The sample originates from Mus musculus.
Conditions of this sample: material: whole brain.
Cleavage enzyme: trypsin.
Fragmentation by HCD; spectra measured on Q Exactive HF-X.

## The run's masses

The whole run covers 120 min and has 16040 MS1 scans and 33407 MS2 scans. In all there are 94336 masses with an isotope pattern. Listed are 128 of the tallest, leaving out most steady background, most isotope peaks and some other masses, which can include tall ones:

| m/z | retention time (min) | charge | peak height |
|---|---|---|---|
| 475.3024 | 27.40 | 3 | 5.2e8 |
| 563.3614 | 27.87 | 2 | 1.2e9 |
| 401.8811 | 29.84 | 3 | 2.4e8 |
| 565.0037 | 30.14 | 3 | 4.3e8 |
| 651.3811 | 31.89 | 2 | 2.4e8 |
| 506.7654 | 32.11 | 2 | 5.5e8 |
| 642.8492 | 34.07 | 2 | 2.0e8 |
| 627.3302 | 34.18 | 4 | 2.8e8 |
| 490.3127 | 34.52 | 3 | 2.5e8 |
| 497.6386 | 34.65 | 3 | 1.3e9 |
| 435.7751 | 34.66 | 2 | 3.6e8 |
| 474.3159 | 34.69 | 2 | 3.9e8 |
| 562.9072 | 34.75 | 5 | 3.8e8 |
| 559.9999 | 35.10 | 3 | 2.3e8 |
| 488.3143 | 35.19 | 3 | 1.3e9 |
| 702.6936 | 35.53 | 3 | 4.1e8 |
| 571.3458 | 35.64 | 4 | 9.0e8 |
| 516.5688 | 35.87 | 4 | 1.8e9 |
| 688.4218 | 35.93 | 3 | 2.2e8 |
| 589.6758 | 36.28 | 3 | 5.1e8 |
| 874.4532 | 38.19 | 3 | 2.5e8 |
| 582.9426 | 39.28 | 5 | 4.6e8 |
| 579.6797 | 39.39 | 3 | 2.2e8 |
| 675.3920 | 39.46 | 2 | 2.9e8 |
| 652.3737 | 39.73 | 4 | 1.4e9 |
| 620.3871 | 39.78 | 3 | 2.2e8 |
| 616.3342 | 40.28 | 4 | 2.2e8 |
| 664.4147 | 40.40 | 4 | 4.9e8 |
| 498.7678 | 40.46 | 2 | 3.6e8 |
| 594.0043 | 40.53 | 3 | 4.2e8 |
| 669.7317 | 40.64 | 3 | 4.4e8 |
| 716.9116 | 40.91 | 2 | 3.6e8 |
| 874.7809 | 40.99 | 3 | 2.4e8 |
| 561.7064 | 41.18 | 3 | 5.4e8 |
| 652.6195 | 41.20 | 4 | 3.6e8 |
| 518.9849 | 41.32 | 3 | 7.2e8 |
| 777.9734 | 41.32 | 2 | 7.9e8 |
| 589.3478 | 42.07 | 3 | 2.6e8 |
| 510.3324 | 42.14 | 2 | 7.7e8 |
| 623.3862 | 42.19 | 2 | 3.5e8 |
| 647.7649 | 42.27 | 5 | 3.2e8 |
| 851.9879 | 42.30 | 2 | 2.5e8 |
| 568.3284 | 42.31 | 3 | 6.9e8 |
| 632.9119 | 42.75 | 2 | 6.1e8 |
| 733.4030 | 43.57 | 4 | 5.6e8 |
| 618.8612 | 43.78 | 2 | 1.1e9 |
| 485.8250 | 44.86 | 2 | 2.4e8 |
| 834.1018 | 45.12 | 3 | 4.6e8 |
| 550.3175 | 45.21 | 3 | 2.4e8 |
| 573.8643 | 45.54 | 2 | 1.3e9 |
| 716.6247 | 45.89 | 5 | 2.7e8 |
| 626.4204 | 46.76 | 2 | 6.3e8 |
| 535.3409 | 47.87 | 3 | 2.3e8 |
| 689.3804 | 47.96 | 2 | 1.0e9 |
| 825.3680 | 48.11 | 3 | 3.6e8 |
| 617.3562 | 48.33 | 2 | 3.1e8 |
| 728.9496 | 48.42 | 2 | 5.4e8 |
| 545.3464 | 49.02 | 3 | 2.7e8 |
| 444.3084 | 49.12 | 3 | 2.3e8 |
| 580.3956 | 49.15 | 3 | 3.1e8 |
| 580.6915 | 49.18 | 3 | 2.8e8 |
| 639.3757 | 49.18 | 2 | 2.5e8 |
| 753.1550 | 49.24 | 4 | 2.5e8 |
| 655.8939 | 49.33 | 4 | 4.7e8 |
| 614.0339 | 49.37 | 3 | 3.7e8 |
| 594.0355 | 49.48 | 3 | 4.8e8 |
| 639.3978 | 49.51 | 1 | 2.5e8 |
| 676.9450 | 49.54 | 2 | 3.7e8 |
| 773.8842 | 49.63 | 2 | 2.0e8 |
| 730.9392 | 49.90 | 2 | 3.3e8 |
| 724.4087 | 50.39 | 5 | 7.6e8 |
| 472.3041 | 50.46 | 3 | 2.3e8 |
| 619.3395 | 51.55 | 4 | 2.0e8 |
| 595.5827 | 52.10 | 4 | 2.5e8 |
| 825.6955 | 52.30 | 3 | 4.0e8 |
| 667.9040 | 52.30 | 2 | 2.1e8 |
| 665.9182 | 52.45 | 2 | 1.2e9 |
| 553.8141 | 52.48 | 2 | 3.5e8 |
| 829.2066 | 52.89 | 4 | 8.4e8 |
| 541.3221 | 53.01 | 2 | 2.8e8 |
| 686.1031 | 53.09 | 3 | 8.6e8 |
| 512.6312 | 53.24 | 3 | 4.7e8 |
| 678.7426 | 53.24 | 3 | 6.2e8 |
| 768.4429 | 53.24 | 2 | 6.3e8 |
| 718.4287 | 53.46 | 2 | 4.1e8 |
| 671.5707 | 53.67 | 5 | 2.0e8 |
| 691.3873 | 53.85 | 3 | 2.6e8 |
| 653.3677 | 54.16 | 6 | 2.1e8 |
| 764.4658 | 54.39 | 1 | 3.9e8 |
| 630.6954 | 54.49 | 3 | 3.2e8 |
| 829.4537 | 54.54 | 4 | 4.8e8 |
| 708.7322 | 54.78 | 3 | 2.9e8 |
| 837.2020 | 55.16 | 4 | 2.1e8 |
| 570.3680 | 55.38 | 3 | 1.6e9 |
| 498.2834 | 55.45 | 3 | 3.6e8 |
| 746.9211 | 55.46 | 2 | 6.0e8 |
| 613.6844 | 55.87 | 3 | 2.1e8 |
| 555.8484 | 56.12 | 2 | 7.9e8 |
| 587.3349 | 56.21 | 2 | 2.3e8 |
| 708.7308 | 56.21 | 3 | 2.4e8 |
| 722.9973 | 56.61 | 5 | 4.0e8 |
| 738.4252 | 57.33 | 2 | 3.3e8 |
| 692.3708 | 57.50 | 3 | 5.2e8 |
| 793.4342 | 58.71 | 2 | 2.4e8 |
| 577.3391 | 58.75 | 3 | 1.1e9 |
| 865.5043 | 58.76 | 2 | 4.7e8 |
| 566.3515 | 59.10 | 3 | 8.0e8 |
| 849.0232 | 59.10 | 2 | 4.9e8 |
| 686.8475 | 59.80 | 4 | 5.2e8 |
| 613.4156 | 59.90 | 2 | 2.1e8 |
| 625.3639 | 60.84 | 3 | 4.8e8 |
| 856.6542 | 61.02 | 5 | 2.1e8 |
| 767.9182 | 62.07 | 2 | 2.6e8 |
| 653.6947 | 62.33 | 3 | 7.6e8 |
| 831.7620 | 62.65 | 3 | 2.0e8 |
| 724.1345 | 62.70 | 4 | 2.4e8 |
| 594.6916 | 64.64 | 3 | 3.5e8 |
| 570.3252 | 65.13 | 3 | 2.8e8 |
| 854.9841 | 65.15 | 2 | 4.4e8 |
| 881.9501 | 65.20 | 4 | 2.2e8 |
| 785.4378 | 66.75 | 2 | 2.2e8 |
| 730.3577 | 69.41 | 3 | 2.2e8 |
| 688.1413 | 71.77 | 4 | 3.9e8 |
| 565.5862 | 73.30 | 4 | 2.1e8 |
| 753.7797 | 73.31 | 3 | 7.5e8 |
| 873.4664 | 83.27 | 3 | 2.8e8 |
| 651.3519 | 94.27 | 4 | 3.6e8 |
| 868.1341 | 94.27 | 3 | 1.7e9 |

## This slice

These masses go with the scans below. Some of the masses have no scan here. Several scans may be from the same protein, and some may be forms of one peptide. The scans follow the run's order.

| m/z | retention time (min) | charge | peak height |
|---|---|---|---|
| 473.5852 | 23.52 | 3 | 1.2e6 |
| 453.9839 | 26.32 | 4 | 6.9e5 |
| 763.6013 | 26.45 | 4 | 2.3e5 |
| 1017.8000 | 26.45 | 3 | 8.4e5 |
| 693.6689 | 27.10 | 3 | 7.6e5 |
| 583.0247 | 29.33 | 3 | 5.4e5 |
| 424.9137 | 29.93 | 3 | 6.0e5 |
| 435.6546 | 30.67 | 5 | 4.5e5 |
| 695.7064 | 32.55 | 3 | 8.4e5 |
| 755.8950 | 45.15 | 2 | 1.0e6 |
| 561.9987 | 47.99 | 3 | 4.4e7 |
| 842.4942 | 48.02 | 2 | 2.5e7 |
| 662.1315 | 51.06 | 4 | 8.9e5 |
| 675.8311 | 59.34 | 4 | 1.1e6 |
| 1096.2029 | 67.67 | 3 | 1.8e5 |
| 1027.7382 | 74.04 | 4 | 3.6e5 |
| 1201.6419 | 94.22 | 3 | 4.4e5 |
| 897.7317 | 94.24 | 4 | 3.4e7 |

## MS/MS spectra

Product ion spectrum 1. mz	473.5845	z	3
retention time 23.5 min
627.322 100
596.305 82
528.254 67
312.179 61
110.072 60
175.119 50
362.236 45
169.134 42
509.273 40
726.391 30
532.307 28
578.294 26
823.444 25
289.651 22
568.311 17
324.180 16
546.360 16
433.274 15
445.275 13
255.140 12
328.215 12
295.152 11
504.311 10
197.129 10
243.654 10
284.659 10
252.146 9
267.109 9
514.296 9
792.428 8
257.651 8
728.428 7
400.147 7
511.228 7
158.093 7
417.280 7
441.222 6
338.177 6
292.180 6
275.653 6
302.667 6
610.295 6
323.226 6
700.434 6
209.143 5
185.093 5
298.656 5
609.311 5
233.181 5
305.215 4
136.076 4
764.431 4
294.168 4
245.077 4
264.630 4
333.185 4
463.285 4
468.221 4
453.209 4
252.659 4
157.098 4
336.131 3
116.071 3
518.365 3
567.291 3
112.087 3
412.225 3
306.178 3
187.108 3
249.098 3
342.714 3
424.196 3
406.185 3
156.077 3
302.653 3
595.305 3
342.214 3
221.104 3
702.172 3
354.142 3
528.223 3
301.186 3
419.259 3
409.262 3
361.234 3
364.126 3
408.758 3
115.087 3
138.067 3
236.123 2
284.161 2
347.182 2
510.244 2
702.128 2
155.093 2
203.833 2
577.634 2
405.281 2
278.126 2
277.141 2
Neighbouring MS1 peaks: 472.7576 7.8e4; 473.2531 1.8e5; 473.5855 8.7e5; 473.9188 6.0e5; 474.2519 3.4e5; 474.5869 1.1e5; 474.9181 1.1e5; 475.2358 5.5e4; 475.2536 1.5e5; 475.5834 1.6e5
Fragment ions:
- y1 +R, 175.12
- y2 +H, 312.18
- y3 +E, 441.22
- y4 +S, 528.25
- y4²⁺, 264.63
- y5 +V, 627.32
- y6 +V, 726.39
- y7 +P, 823.44
- y7²⁺, 412.23
- b1 +[TMTpro]-G, 362.24
- b2 +M[Oxidation], 509.27
- b3 +S, 596.31
- b5 +PV, 792.43
- y1-NH3, 158.09
- y2-H2O, 294.17
- y2-NH3, 295.15
- y3-NH3, 424.20
- y4-H2O, 510.24
- y4-NH3, 511.23
- y5-H2O, 609.31
- y5-NH3, 610.30
- b2-CH4SO, 445.28
- b3-CH4SO, 532.31
- b3-H2O, 578.29
- b5-CH4SO, 728.43
- a3, 568.31
- a5, 764.43
- int SP-CO, 157.10
- int PV-CO, 169.13
- int SP, 185.09
- int VS, 187.11
- int PV, 197.13
- int EH-H2O, 249.10
- int EH, 267.11
- int SPV, 284.16
- int SEH-H2O, 336.13
- int SEH, 354.14
- int VSEH, 453.21
- immonium H, 110.07
- immonium R-NH3, 112.09
- tag ion, 305.22
Ranked matches:
1. [TMTpro]-GM[Oxidation]SPVVSEHR: 99%

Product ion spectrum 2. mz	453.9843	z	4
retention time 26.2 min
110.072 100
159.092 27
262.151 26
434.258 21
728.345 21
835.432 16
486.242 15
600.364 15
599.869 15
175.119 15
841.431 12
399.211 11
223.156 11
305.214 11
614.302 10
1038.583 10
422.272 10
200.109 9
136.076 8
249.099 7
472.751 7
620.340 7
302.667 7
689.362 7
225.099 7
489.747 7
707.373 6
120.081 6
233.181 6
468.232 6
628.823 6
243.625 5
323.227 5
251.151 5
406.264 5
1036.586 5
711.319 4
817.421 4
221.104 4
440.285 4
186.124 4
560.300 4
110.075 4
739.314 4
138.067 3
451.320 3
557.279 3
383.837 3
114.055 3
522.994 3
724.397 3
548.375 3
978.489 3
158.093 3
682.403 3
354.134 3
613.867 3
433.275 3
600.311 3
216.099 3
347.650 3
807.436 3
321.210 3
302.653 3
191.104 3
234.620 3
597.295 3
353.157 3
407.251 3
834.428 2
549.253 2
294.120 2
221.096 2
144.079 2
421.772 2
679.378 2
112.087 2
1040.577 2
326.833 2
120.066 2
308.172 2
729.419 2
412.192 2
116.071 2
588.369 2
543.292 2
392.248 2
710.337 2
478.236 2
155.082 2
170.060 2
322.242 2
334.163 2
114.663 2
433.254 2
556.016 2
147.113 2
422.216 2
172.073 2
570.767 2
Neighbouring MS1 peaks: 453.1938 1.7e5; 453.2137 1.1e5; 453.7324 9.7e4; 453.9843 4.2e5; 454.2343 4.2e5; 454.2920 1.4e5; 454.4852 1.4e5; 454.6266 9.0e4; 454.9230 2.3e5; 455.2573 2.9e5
Fragment ions:
- y1 +R, 175.12
- y2 +S, 262.15
- y3 +H, 399.21
- y3²⁺, 200.11
- y4 +S, 486.24
- y4²⁺, 243.63
- y5 +A, 557.28
- y6 +G, 614.30
- y7 +N, 728.35
- y8 +I, 841.43
- y9 +H, 978.49
- y9²⁺, 489.75
- y9³⁺, 326.83
- y11²⁺ +SQ, 597.30
- b1 +[TMTpro]-E, 434.26
- b2 +W, 620.34
- b3 +S, 707.37
- b4 +Q, 835.43
- b6²⁺ +HI, 543.29
- b7²⁺ +N, 600.31
- b8²⁺ +G, 628.82
- y1-NH3, 158.09
- y3-H2O²⁺, 191.10
- y4-H2O, 468.23
- y4-H2O²⁺, 234.62
- y7-H2O, 710.34
- y7-NH3, 711.32
- b3-H2O, 689.36
- b4-H2O, 817.42
- b5-NH3²⁺, 478.24
- a1, 406.26
- a3, 679.38
- a4, 807.44
- int NG-CO, 144.08
- int NG, 172.07
- int SQ, 216.10
- int HI-CO, 223.16
- int SH, 225.10
- int HI, 251.15
- int SQH, 353.16
- int HING, 422.22
- immonium H, 110.07
- immonium R-NH3, 112.09
- immonium W, 159.09
- tag ion, 305.21
Ranked matches:
1. [TMTpro]-EWSQHINGASHSR: 99%

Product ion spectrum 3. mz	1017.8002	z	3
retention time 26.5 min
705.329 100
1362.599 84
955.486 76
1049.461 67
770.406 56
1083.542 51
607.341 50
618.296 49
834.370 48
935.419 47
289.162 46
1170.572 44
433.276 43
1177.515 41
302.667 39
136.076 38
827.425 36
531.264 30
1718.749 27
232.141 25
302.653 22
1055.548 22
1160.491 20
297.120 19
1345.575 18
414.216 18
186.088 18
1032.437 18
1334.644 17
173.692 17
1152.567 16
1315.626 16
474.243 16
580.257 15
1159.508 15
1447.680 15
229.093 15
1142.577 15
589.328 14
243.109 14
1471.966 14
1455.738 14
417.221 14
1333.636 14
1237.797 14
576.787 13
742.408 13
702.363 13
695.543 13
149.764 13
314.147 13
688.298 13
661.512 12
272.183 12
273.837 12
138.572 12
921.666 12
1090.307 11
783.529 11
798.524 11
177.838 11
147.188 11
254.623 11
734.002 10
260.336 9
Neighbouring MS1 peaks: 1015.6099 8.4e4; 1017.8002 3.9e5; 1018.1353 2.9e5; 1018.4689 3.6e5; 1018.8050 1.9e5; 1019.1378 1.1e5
Fragment ions:
- y2 +GR, 232.14
- y3 +G, 289.16
- y4 +Q, 417.22
- y5 +G, 474.24
- y6 +G, 531.26
- y7 +S, 618.30
- y8 +S, 705.33
- y9 +E, 834.37
- y10 +T, 935.42
- y11 +N, 1049.46
- y12 +Q, 1177.52
- y14 +GQ, 1362.60
- y17 +NNQ, 1718.75
- b1 +[TMTpro]-Q, 433.28
- b3 +SS, 607.34
- b4 +Y, 770.41
- b5 +G, 827.43
- b6 +Q, 955.49
- b7 +Q, 1083.54
- b8 +S, 1170.57
- b9 +Y, 1333.64
- b10 +N, 1447.68
- y8-NH3, 688.30
- y11-NH3, 1032.44
- y12-H2O, 1159.51
- y12-NH3, 1160.49
- y12-H2O²⁺, 580.26
- y14-NH3, 1345.58
- b3-H2O, 589.33
- b8-H2O, 1152.57
- b9-H2O, 1315.63
- a4, 742.41
- a7, 1055.55
- a8, 1142.58
- int GQ, 186.09
- int NN, 229.09
- int NQ, 243.11
- int GQQ, 314.15
- immonium Y, 136.08
- b9 M+1, 1334.64
Ranked matches:
1. [TMTpro]-QSSYGQQSYNNQGQQNTESSGGQGGR: 99%

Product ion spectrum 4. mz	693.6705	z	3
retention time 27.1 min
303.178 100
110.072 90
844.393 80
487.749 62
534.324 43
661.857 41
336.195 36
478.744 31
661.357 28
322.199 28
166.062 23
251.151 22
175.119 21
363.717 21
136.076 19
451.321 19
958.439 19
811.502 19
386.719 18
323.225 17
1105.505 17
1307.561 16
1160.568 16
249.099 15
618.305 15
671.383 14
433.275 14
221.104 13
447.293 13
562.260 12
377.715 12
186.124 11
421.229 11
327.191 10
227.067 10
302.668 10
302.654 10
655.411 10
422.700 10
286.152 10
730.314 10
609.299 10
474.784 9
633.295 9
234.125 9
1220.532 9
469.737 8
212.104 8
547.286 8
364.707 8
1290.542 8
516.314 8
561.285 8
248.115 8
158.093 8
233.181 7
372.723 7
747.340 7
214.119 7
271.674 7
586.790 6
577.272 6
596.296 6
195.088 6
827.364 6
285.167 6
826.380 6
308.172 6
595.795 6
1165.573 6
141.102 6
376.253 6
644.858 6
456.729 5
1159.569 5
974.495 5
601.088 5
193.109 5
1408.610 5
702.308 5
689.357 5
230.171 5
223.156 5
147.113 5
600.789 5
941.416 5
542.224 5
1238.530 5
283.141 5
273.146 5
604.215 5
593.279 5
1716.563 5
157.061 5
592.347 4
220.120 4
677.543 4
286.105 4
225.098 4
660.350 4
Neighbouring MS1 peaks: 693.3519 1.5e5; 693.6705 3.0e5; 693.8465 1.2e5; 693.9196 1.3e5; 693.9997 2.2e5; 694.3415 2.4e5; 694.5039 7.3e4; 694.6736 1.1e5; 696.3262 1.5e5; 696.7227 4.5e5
Fragment ions:
- y1 +R, 175.12
- y2 +Q, 303.18
- y5 +GSD, 562.26
- y6 +A, 633.30
- y7 +N, 747.34
- y8 +P, 844.39
- y8²⁺, 422.70
- y9 +N, 958.44
- y10 +F, 1105.51
- y11 +D, 1220.53
- y12 +S, 1307.56
- y13 +T, 1408.61
- b1 +[TMTpro]-A, 376.25
- b2 +A, 447.29
- b3 +S, 534.32
- b4 +H, 671.38
- b4²⁺, 336.20
- b5²⁺ +T, 386.72
- b7 +SD, 974.50
- b7²⁺, 487.75
- b8²⁺ +F, 561.29
- b9²⁺ +N, 618.31
- y1-NH3, 158.09
- y2-H2O, 285.17
- y2-NH3, 286.15
- y7-NH3, 730.31
- y8-H2O, 826.38
- y8-NH3, 827.36
- y9-NH3, 941.42
- y12-NH3, 1290.54
- b3-H2O, 516.31
- b4-H2O²⁺, 327.19
- b5-H2O²⁺, 377.72
- b6-H2O²⁺, 421.23
- b7-H2O²⁺, 478.74
- b9-H2O²⁺, 609.30
- int NP, 212.10
- int SH, 225.10
- int PNA, 283.14
- int PNAGSD, 542.22
- immonium H, 110.07
Ranked matches:
1. [TMTpro]-AASHTSDFNPNAGSDQR: 99%

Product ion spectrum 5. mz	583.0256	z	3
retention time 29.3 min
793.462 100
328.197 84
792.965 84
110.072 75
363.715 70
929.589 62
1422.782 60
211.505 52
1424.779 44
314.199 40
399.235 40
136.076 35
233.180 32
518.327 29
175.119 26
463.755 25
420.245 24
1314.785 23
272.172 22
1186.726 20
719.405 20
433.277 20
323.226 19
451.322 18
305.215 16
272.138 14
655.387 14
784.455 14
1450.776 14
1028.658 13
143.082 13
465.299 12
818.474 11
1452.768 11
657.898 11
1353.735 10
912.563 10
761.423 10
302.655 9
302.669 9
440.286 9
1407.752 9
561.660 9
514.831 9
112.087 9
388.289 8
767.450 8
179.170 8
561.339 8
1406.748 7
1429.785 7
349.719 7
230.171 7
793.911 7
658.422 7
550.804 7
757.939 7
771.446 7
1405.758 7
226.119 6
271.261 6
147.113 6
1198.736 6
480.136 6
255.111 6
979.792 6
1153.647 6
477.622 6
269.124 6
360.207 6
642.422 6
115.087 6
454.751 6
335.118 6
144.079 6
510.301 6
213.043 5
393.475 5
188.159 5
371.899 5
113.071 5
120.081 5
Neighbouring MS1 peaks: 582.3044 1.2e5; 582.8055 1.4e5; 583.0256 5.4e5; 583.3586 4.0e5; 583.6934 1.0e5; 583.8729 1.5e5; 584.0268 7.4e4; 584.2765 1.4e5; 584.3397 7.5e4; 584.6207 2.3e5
Fragment ions:
- y1 +R, 175.12
- y2 +P, 272.17
- y5 +PQK[TMTpro], 929.59
- y5²⁺, 465.30
- y6 +V, 1028.66
- y6²⁺, 514.83
- y8 +GT, 1186.73
- y9 +Q, 1314.79
- y9²⁺, 657.90
- b1 +[TMTpro]-Q, 433.28
- b2 +Q, 561.34
- b4 +GT, 719.41
- b5 +V, 818.47
- y5-NH3, 912.56
- immonium R-NH3, 112.09
- tag ion, 305.22
Ranked matches:
1. [TMTpro]-QQGTVPQK[TMTpro]PR: 98%

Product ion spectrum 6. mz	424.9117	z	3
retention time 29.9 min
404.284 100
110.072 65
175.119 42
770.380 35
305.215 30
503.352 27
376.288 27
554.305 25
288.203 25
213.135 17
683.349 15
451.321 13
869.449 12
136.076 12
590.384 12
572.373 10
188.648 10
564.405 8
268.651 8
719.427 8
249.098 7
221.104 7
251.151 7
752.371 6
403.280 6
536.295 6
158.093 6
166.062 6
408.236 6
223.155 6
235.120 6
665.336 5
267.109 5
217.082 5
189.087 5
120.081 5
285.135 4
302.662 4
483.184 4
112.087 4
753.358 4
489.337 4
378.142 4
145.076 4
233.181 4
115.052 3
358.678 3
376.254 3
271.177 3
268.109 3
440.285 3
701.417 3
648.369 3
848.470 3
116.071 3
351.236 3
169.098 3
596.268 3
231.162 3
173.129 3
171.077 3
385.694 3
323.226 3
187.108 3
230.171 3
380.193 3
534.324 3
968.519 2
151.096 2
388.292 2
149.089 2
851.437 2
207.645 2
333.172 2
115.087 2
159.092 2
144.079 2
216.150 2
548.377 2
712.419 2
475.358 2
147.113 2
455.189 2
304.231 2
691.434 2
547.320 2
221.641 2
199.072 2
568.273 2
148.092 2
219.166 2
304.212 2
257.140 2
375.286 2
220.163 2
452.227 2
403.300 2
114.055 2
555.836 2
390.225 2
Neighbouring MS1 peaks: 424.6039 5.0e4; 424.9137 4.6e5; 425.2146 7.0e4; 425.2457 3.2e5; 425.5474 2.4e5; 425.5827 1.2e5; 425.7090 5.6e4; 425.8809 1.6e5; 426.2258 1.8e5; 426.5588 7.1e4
Fragment ions:
- y1 +R, 175.12
- y2 +L, 288.20
- y3²⁺ +H, 213.14
- y4 +E, 554.31
- y5 +E, 683.35
- y6 +S, 770.38
- y6²⁺, 385.69
- y7 +V, 869.45
- b1 +[TMTpro]-V, 404.28
- b2 +V, 503.35
- b3 +S, 590.38
- b4 +E, 719.43
- b5 +E, 848.47
- y1-NH3, 158.09
- y2-NH3, 271.18
- y3-NH3, 408.24
- y4-H2O, 536.30
- y4-H2O²⁺, 268.65
- y5-H2O, 665.34
- y5-H2O²⁺, 333.17
- y6-H2O, 752.37
- y6-NH3, 753.36
- y7-H2O, 851.44
- b3-H2O, 572.37
- b4-H2O, 701.42
- a1, 376.29
- a2, 475.36
- a4, 691.43
- int VS-H2O, 169.10
- int VS, 187.11
- int SE-CO, 189.09
- int SE-H2O, 199.07
- int SE, 217.08
- int HL-CO, 223.16
- int EH-H2O, 249.10
- int HL, 251.15
- int EH, 267.11
- int EHL, 380.19
- int SEEH, 483.18
- immonium H, 110.07
- immonium R-NH3, 112.09
- tag ion, 305.22
Ranked matches:
1. [TMTpro]-VVSEEHLR: 90%

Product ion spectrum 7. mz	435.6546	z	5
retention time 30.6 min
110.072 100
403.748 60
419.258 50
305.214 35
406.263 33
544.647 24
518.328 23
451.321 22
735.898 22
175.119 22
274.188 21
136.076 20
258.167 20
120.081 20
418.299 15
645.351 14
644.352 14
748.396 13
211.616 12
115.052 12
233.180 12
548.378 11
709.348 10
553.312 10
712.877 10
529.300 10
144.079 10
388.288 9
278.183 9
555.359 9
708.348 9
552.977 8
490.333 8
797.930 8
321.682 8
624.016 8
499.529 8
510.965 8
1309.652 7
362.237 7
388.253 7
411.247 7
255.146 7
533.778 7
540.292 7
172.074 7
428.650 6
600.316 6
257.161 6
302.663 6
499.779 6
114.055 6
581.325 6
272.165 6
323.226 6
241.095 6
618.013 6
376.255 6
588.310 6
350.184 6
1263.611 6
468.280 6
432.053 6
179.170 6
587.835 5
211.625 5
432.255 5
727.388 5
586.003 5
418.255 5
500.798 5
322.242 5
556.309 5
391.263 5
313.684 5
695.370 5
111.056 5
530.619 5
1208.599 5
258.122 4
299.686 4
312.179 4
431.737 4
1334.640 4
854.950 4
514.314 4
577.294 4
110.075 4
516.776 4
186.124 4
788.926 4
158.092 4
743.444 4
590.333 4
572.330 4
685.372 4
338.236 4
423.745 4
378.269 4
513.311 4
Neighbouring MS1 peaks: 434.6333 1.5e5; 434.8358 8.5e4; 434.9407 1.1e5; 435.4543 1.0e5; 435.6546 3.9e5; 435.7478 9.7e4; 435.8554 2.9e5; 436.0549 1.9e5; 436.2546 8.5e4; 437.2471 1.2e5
Fragment ions: none
Ranked matches: unassigned

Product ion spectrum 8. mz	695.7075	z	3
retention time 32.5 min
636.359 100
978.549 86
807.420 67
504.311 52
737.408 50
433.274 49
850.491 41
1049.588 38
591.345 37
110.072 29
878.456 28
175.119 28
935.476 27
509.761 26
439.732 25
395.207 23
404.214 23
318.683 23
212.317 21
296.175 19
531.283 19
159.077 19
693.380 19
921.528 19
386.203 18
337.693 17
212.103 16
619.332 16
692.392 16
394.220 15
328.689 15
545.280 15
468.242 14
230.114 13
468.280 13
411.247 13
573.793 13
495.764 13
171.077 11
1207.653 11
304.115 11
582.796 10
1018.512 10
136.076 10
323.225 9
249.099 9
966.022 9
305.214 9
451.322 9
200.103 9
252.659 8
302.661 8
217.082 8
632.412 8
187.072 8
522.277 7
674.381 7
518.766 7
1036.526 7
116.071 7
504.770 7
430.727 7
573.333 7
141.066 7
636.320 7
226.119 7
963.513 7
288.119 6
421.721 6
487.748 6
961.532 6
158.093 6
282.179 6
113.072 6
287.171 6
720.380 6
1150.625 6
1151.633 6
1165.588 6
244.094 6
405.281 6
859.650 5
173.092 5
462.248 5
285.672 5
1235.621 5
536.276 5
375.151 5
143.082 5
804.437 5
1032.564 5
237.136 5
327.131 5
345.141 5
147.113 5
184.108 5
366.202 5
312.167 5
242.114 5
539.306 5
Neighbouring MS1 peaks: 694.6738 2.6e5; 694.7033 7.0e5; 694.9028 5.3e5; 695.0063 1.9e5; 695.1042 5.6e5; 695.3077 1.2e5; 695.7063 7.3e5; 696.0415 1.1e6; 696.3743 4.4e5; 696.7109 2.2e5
Fragment ions:
- y1 +R, 175.12
- y3 +HV, 411.25
- y4 +Q, 539.31
- y5 +P, 636.36
- y5²⁺, 318.68
- y6 +T, 737.41
- y7 +L, 850.49
- y8 +A, 921.53
- y9 +G, 978.55
- y10 +A, 1049.59
- y11 +T, 1150.63
- y12 +G, 1207.65
- b1 +[TMTpro]-Q, 433.27
- b2 +A, 504.31
- b3 +S, 591.35
- b4 +T, 692.39
- b5 +D, 807.42
- b6 +A, 878.46
- b7 +G, 935.48
- b8 +T, 1036.53
- b11 +AGA, 1235.62
- y1-NH3, 158.09
- y3-NH3, 394.22
- y4-NH3, 522.28
- y5-NH3, 619.33
- y6-NH3, 720.38
- y9-NH3, 961.53
- y10-NH3, 1032.56
- b3-H2O, 573.33
- b4-H2O, 674.38
- b8-H2O, 1018.51
- a1, 405.28
- int AS-H2O, 141.07
- int AS, 159.08
- int TA, 173.09
- int DA, 187.07
- int AGA, 200.10
- int AGT-H2O, 212.10
- int TD, 217.08
- int PQ, 226.12
- int AGT, 230.11
- int HV, 237.14
- int DAG, 244.09
- int TDA, 288.12
- int STD, 304.12
- int TDAG, 345.14
- int ASTD, 375.15
- int PQHV, 462.25
- immonium H, 110.07
- tag ion, 305.21
- y11 M+1, 1151.63
Ranked matches:
1. [TMTpro]-QASTDAGTAGALTPQHVR: 99%

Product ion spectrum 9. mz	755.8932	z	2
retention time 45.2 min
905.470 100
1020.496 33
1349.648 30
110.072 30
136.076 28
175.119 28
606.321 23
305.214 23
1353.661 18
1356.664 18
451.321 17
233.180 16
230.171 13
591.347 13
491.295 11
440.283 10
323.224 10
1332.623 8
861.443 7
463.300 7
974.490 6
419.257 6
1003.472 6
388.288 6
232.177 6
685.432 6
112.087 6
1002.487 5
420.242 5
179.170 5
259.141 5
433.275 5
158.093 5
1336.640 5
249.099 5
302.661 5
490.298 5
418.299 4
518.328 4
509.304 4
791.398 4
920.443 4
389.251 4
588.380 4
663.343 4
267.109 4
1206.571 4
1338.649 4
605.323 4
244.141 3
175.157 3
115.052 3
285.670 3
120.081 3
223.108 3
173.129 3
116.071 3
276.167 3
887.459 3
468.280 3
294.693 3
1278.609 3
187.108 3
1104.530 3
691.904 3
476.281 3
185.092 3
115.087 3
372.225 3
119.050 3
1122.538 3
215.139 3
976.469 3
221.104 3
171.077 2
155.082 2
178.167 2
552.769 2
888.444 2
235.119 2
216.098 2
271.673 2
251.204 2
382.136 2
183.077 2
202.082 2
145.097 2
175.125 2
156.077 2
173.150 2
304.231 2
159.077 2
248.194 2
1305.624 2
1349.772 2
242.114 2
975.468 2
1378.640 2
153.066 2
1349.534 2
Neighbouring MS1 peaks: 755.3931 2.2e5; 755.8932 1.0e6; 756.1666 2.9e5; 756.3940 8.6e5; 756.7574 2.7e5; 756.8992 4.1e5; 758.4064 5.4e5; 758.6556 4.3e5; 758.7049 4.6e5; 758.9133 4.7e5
Fragment ions:
- y1 +R, 175.12
- y2 +T, 276.17
- y3 +L, 389.25
- y4 +T, 490.30
- y5 +T, 591.35
- y8 +GQE, 905.47
- y9 +N[Deamidated], 1020.50
- b1 +[TMTpro]-W, 491.30
- b2 +N[Deamidated], 606.32
- b3 +G, 663.34
- b4 +Q, 791.40
- b5 +E, 920.44
- b7 +TT, 1122.54
- y1-NH3, 158.09
- y2-NH3, 259.14
- y3-NH3, 372.23
- y8-H2O, 887.46
- y8-NH3, 888.44
- y9-H2O, 1002.49
- b7-H2O, 1104.53
- a1, 463.30
- immonium R-NH3, 112.09
- tag ion, 305.21
Ranked matches:
1. [TMTpro]-WN[Deamidated]GQETTLTR: 99%

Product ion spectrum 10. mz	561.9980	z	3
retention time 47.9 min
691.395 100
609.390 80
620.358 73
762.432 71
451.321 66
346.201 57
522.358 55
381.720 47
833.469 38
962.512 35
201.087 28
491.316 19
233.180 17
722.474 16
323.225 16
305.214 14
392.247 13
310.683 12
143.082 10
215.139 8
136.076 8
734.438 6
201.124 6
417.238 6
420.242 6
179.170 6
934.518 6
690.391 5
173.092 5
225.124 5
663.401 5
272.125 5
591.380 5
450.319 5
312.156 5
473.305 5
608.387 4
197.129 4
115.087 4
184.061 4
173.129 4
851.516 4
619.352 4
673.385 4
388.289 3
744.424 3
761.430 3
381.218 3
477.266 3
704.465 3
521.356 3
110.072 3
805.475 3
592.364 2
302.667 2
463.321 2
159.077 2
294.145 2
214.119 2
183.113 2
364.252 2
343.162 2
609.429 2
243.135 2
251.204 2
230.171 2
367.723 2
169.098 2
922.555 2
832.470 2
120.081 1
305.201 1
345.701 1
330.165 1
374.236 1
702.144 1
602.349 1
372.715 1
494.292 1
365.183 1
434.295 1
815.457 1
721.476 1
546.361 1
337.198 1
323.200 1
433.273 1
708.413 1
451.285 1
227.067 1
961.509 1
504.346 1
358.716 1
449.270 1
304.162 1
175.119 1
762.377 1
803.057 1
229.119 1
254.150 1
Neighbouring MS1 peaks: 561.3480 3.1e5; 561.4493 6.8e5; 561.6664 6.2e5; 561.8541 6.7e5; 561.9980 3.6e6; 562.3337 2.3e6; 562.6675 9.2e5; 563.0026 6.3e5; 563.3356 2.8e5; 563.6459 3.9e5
Fragment ions:
- y1 +K[TMTpro], 451.32
- y2 +A, 522.36
- y3 +S, 609.39
- y3²⁺, 305.20
- y4 +L, 722.47
- y5 +E, 851.52
- y6 +A, 922.56
- b1 +[TMTpro]-S, 392.25
- b2 +V, 491.32
- b3 +E, 620.36
- b4 +A, 691.40
- b5 +A, 762.43
- b6 +A, 833.47
- b7 +E, 962.51
- y1-NH3, 434.30
- y2-H2O, 504.35
- y3-H2O, 591.38
- y4-H2O, 704.47
- b2-H2O, 473.31
- b3-H2O, 602.35
- b4-H2O, 673.39
- b5-H2O, 744.42
- b6-H2O, 815.46
- a1, 364.25
- a2, 463.32
- a3, 592.36
- a4, 663.40
- a5, 734.44
- a6, 805.48
- a7, 934.52
- int AA-CO, 115.09
- int AA, 143.08
- int SA, 159.08
- int EA-CO, 173.09
- int LS-CO, 173.13
- int LS-H2O, 183.11
- int EA, 201.09
- int LS, 201.12
- int AAA, 214.12
- int EL-CO, 215.14
- int EL-H2O, 225.12
- int VE, 229.12
- int EL, 243.14
- int EAA, 272.13
- int ELS-H2O, 312.16
- int ELS, 330.17
- int EAAA, 343.16
- tag ion, 305.21
Ranked matches:
1. [TMTpro]-SVEAAAELSAK[TMTpro]: 99%

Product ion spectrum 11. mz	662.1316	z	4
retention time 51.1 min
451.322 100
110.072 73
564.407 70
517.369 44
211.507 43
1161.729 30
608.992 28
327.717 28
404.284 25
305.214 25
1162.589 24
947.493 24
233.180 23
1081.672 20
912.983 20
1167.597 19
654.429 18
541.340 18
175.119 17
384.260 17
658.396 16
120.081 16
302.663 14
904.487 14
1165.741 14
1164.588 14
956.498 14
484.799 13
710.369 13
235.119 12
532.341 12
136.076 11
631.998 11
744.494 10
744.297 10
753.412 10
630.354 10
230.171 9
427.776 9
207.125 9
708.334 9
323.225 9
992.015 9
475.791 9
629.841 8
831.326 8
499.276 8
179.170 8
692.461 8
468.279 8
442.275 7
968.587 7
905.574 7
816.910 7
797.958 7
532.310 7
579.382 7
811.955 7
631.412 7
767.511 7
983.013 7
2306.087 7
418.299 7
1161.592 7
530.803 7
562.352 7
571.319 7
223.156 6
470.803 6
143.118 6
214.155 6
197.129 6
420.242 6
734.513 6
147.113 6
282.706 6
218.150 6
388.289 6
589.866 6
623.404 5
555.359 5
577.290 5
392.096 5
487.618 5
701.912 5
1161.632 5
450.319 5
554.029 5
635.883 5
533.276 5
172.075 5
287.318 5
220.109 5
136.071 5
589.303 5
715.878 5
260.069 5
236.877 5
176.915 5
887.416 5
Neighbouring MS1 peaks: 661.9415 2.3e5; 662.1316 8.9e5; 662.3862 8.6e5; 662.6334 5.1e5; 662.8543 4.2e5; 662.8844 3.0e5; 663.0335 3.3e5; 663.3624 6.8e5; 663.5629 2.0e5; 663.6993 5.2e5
Fragment ions:
- y1 +K[TMTpro], 451.32
- y2 +L, 564.41
- y2²⁺, 282.71
- y4 +AV, 734.51
- b1 +[TMTpro]-V, 404.28
- b2 +I, 517.37
- b3 +H, 654.43
- b3²⁺, 327.72
- b4 +L, 767.51
- b4²⁺, 384.26
- b5²⁺ +S, 427.78
- b6 +N, 968.59
- b6²⁺, 484.80
- b7 +L, 1081.67
- b7²⁺, 541.34
- b8²⁺ +P, 589.87
- b9²⁺ +H, 658.40
- b10²⁺ +S, 701.91
- b10³⁺, 468.28
- b12²⁺ +GY, 811.96
- b14²⁺ +SD, 912.98
- b14³⁺, 608.99
- b15²⁺ +S, 956.50
- b16²⁺ +A, 992.02
- b6-H2O²⁺, 475.79
- b15-H2O²⁺, 947.49
- b16-H2O²⁺, 983.01
- int PH-CO, 207.13
- int PH, 235.12
- immonium H, 110.07
- immonium Y, 136.08
- tag ion, 305.21
Ranked matches:
1. [TMTpro]-VIHLSNLPHSGYSDSAVLK[TMTpro]: 99%

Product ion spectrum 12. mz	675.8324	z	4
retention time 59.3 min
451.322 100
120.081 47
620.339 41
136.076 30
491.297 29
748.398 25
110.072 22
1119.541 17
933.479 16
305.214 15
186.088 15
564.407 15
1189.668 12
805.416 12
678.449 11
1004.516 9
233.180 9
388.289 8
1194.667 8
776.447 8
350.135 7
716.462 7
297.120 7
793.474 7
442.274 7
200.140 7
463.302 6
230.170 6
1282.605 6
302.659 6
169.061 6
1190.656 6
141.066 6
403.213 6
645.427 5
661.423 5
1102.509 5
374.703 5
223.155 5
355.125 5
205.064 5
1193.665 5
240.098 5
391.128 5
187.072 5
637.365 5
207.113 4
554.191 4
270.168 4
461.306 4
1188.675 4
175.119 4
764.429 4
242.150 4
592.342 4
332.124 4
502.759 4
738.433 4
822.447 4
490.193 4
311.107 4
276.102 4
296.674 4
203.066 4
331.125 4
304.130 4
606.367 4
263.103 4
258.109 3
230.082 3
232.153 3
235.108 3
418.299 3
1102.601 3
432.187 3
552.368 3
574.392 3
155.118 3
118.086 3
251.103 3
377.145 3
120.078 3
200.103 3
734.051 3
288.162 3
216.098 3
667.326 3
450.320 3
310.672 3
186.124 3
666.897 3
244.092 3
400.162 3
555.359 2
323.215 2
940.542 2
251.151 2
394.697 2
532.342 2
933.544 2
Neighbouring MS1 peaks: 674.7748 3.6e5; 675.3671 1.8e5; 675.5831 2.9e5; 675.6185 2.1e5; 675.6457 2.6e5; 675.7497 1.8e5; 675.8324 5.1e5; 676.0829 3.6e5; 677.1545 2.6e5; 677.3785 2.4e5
Fragment ions:
- y1 +K[TMTpro], 451.32
- y2 +I, 564.41
- y3 +N, 678.45
- y4 +D, 793.47
- y5 +F, 940.54
- b1 +[TMTpro]-W, 491.30
- b2 +E, 620.34
- b3 +Q, 748.40
- b4 +G, 805.42
- b5 +Q, 933.48
- b6 +A, 1004.52
- b7 +D, 1119.54
- b8 +Y, 1282.61
- y3-NH3, 661.42
- y4-NH3, 776.45
- b7-NH3, 1102.51
- a1, 463.30
- a2, 592.34
- int QG, 186.09
- int AD, 187.07
- int QA, 200.10
- int DS, 203.07
- int M[Oxidation]G, 205.06
- int SF-CO, 207.11
- int SF, 235.11
- int EQ-H2O, 240.10
- int GAD, 244.09
- int EQ, 258.11
- int FD, 263.10
- int M[Oxidation]GA, 276.10
- int YM[Oxidation], 311.11
- int GADS, 331.13
- int ADY, 350.14
- int FDN, 377.15
- int M[Oxidation]GAD, 391.13
- immonium F, 120.08
- immonium Y, 136.08
- tag ion, 305.21
Ranked matches:
1. [TMTpro]-WEQGQADYM[Oxidation]GADSFDNIK[TMTpro] picked at isotope +1: 99%

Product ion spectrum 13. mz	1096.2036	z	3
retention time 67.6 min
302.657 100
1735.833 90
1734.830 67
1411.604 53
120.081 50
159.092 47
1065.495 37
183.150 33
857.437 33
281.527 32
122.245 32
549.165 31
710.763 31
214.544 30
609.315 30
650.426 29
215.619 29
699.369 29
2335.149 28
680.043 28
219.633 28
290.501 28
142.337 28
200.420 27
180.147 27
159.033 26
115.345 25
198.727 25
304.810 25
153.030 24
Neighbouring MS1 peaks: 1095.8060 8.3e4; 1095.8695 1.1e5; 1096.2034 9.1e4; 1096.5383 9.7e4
Fragment ions: none
Ranked matches: no reliable match

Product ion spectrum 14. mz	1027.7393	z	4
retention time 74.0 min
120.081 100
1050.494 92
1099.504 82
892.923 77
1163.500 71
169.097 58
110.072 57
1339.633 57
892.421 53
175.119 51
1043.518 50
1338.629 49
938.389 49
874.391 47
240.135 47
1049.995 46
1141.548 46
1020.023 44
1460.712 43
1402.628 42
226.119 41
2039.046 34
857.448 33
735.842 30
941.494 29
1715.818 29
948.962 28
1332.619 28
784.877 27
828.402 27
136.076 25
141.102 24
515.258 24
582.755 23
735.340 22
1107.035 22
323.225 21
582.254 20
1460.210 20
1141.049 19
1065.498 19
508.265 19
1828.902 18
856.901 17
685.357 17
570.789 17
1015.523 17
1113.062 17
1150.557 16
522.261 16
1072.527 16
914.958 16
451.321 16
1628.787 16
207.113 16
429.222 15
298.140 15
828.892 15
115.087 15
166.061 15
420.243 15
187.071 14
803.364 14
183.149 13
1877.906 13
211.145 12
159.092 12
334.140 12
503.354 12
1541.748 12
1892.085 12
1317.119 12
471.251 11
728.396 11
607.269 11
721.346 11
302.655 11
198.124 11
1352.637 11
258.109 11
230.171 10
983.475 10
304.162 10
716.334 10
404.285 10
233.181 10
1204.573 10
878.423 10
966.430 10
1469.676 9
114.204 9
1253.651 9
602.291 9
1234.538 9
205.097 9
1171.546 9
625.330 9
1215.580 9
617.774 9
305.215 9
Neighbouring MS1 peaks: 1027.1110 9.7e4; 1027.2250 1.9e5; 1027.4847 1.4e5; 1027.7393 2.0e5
Fragment ions:
- y1 +R, 175.12
- y2 +E, 304.16
- y5 +SSE, 607.27
- y8 +PSM[Oxidation], 938.39
- y10 +PQ, 1163.50
- y10²⁺, 582.25
- y11 +A, 1234.54
- y11²⁺, 617.77
- y13 +PA, 1402.63
- b1 +[TMTpro]-D, 420.24
- b5, 828.40
- b6 +L, 941.49
- b7 +M, 1072.53
- b9 +ME, 1332.62
- b10 +H, 1469.68
- b10²⁺, 735.34
- b11²⁺ +V, 784.88
- b13²⁺ +SG, 856.90
- b14²⁺ +A, 892.42
- b15²⁺ +L, 948.96
- b17²⁺ +SD, 1050.00
- y8-CH4SO, 874.39
- y10-CH4SO, 1099.50
- y13-CH4SO, 1338.63
- b16-H2O²⁺, 983.48
- b19-H2O²⁺, 1141.05
- int APA, 240.14
- int GEA, 258.11
- int EAP, 298.14
- int FGE, 334.14
- immonium H, 110.07
- immonium F, 120.08
- immonium Y, 136.08
- tag ion, 305.22
- y10²⁺ M+1, 582.76
- b10²⁺ M+1, 735.84
- b14²⁺ M+1, 892.92
- b17²⁺ M+1, 1050.49
- b19-H2O²⁺ M+1, 1141.55
- y13-CH4SO M+1, 1339.63
Ranked matches:
1. [TMTpro]-DASSYLMMEHVSGALSDLSFGEAPAAPQPSM[Oxidation]SSEER picked at isotope +3: 80%
2. [TMTpro]-DASSYLMMEHVSGALSDLSFGEAPAAPQP[Oxidation]SMSSEER picked at isotope +3: 5%
Too few site-determining ions to place the modification firmly.

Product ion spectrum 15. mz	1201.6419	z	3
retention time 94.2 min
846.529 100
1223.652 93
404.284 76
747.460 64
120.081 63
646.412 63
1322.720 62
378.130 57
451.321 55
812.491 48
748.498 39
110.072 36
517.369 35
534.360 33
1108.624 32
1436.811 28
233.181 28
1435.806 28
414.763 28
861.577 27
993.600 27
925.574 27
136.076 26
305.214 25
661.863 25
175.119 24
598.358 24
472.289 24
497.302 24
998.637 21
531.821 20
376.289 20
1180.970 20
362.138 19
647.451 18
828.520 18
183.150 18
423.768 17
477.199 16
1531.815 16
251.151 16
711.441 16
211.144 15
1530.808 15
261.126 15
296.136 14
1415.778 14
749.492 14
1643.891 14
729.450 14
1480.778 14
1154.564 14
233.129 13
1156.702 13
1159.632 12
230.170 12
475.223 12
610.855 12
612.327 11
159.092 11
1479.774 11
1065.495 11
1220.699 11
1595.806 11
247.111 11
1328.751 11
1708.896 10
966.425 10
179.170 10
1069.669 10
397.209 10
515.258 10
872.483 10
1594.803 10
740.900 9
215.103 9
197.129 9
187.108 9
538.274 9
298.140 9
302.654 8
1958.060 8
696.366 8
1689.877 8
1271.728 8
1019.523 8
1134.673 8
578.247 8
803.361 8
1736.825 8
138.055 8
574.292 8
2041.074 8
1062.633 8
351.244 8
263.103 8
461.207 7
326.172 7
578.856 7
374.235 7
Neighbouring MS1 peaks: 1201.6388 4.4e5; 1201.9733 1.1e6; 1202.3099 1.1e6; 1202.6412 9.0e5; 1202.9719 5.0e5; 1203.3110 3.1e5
Fragment ions:
- y1 +K[TMTpro], 451.32
- y2 +M[Oxidation], 598.36
- y3 +L, 711.44
- y4 +T, 812.49
- y5 +L, 925.57
- y6 +H, 1062.63
- y6²⁺, 531.82
- y8 +SA, 1220.70
- y8²⁺, 610.86
- y11 +SGD, 1479.77
- y12 +D, 1594.80
- b1 +[TMTpro]-V, 404.28
- b2 +L, 517.37
- b3 +E, 646.41
- b4 +T, 747.46
- b5 +V, 846.53
- b6 +F, 993.60
- b7 +D, 1108.62
- b8 +D, 1223.65
- b9 +V, 1322.72
- b10 +I, 1435.81
- y2-CH4SO, 534.36
- y5-CH4SO, 861.58
- y6-CH4SO, 998.64
- y7-CH4SO, 1069.67
- y8-CH4SO, 1156.70
- y8-CH4SO²⁺, 578.86
- y9-CH4SO, 1271.73
- y10-CH4SO, 1328.75
- y11-CH4SO, 1415.78
- y12-CH4SO, 1530.81
- y13-CH4SO, 1643.89
- y13-H2O, 1689.88
- b4-H2O, 729.45
- b5-H2O, 828.52
- a1, 376.29
- int DV-CO, 187.11
- int DV, 215.10
- int M[Oxidation]V, 247.11
- int HL, 251.15
- int IM[Oxidation], 261.13
- int FD, 263.10
- int SAH, 296.14
- int M[Oxidation]VD, 362.14
- int FDD, 378.13
- int M[Oxidation]VDV, 461.21
- int DVIM[Oxidation], 475.22
- int VFDD, 477.20
- immonium H, 110.07
- immonium F, 120.08
- tag ion, 305.21
- b10 M+1, 1436.81
- y11 M+1, 1480.78
- y12-CH4SO M+1, 1531.82
- y12 M+1, 1595.81
Ranked matches:
1. [TMTpro]-VLETVFDDVIM[Oxidation]VDVLDSGDSAHLTLM[Oxidation]K[TMTpro]: 99%

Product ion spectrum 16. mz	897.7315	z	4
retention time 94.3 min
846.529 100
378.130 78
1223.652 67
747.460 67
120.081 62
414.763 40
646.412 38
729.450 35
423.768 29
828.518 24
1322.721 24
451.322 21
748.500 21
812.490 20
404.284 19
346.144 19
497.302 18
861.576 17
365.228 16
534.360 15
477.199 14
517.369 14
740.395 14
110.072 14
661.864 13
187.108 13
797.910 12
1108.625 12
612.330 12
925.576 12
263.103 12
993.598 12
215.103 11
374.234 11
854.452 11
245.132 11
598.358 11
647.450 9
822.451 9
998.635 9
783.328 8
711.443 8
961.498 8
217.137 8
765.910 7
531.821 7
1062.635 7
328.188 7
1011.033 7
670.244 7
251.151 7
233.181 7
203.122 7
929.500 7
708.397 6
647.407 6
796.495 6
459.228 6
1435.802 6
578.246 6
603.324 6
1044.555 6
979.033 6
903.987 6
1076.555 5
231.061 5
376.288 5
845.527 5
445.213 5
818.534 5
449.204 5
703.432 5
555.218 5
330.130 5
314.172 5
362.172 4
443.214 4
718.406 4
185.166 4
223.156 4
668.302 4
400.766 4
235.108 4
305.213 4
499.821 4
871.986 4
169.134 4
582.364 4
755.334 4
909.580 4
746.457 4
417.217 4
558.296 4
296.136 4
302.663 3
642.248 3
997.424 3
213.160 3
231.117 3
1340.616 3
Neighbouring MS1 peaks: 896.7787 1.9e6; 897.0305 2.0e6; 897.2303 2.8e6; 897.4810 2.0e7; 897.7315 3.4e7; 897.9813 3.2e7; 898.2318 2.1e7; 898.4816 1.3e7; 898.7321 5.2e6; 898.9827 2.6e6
Fragment ions:
- y1 +K[TMTpro], 451.32
- y2 +M[Oxidation], 598.36
- y3 +L, 711.44
- y4 +T, 812.49
- y5 +L, 925.58
- y6 +H, 1062.64
- y6²⁺, 531.82
- y11²⁺, 740.40
- y12²⁺ +D, 797.91
- y13²⁺ +L, 854.45
- y14²⁺ +V, 903.99
- y15²⁺ +D, 961.50
- y16²⁺ +V, 1011.03
- y17²⁺ +M, 1076.56
- b1 +[TMTpro]-V, 404.28
- b2 +L, 517.37
- b3 +E, 646.41
- b4 +T, 747.46
- b5 +V, 846.53
- b6 +F, 993.60
- b7 +D, 1108.63
- b8 +D, 1223.65
- b9 +V, 1322.72
- b10 +I, 1435.80
- y2-CH4SO, 534.36
- y5-CH4SO, 861.58
- y6-CH4SO, 998.64
- y6-CH4SO²⁺, 499.82
- y11-CH4SO²⁺, 708.40
- y12-CH4SO²⁺, 765.91
- y13-CH4SO²⁺, 822.45
- y14-CH4SO²⁺, 871.99
- y15-CH4SO²⁺, 929.50
- y16-CH4SO²⁺, 979.03
- y17-CH4SO²⁺, 1044.56
- b4-H2O, 729.45
- b5-H2O, 828.52
- a1, 376.29
- a5, 818.53
- int VI-CO, 185.17
- int DV-CO, 187.11
- int MV-CO, 203.12
- int VI, 213.16
- int DV, 215.10
- int IM-CO, 217.14
- int HL-CO, 223.16
- int DD, 231.06
- int MV, 231.12
- int FD-CO, 235.11
- int IM, 245.13
- int HL, 251.15
- int FD, 263.10
- int SAH, 296.14
- int VDV, 314.17
- int DVI, 328.19
- int DDV, 330.13
- int MVD, 346.14
- int VFD, 362.17
- int FDD, 378.13
- int DDVI, 443.21
- int MVDV, 445.21
- int DVIM, 459.23
- int VFDD, 477.20
- immonium H, 110.07
- immonium F, 120.08
- tag ion, 305.21
Ranked matches:
1. [TMTpro]-VLETVFDDVIMVDVLDSGDSAHLTLM[Oxidation]K[TMTpro] picked at isotope +1: 99%

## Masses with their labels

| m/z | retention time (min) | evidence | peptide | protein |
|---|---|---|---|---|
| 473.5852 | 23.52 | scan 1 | [TMTpro]-GM[Oxidation]SPVVSEHR | Atxn2 |
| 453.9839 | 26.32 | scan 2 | [TMTpro]-EWSQHINGASHSR | Matr3 |
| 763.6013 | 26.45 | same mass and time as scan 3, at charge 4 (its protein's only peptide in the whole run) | [TMTpro]-QSSYGQQSYNNQGQQNTESSGGQGGR | Taf15 (rests on one peptide) |
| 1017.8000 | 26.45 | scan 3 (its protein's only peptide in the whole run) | [TMTpro]-QSSYGQQSYNNQGQQNTESSGGQGGR | Taf15 (rests on one peptide) |
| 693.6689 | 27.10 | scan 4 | [TMTpro]-AASHTSDFNPNAGSDQR | Atxn2 |
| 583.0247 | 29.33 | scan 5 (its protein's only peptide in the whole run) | [TMTpro]-QQGTVPQK[TMTpro]PR | Poldip3 (rests on one peptide) |
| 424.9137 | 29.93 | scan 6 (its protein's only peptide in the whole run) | [TMTpro]-VVSEEHLR | Chic1 (rests on one peptide) |
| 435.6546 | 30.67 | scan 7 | not assigned | - |
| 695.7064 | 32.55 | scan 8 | [TMTpro]-QASTDAGTAGALTPQHVR | Yap1 |
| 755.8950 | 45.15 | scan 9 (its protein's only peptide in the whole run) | [TMTpro]-WN[Deamidated]GQETTLTR | Fabp3 (rests on one peptide) |
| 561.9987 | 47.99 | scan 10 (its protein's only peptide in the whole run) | [TMTpro]-SVEAAAELSAK[TMTpro] | Ptms (rests on one peptide) |
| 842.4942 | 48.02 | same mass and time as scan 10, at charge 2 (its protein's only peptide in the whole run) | [TMTpro]-SVEAAAELSAK[TMTpro] | Ptms (rests on one peptide) |
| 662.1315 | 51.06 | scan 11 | [TMTpro]-VIHLSNLPHSGYSDSAVLK[TMTpro] | Matr3 |
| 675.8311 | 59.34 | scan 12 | [TMTpro]-WEQGQADYM[Oxidation]GADSFDNIK[TMTpro] picked at isotope +1 | Gyg1 |
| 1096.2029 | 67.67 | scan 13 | not assigned | - |
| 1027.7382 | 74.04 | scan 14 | [TMTpro]-DASSYLMMEHVSGALSDLSFGEAPAAPQPSM[Oxidation]SSEER picked at isotope +3 (site uncertain) | Gyg1 |
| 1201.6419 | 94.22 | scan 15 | [TMTpro]-VLETVFDDVIM[Oxidation]VDVLDSGDSAHLTLM[Oxidation]K[TMTpro] | Gyg1 |
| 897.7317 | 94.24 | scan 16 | [TMTpro]-VLETVFDDVIMVDVLDSGDSAHLTLM[Oxidation]K[TMTpro] picked at isotope +1 | Gyg1 |

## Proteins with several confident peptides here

- Scans 1 and 4: 2 peptides of Ataxin-2 (Atxn2, O70305). These scans cover residues 497-513 and 751-760 of its 1285 residues.
- Scans 2 and 11: 2 peptides of Matrin-3 (Matr3, Q8K310). These scans cover residues 305-317 and 497-515 of its 846 residues.
- Scans 12, 14, 15 and 16: 3 peptides of Glycogenin-1 (Gyg1, Q9R062). These scans cover residues 50-76, 269-304 and 308-325 of its 333 residues.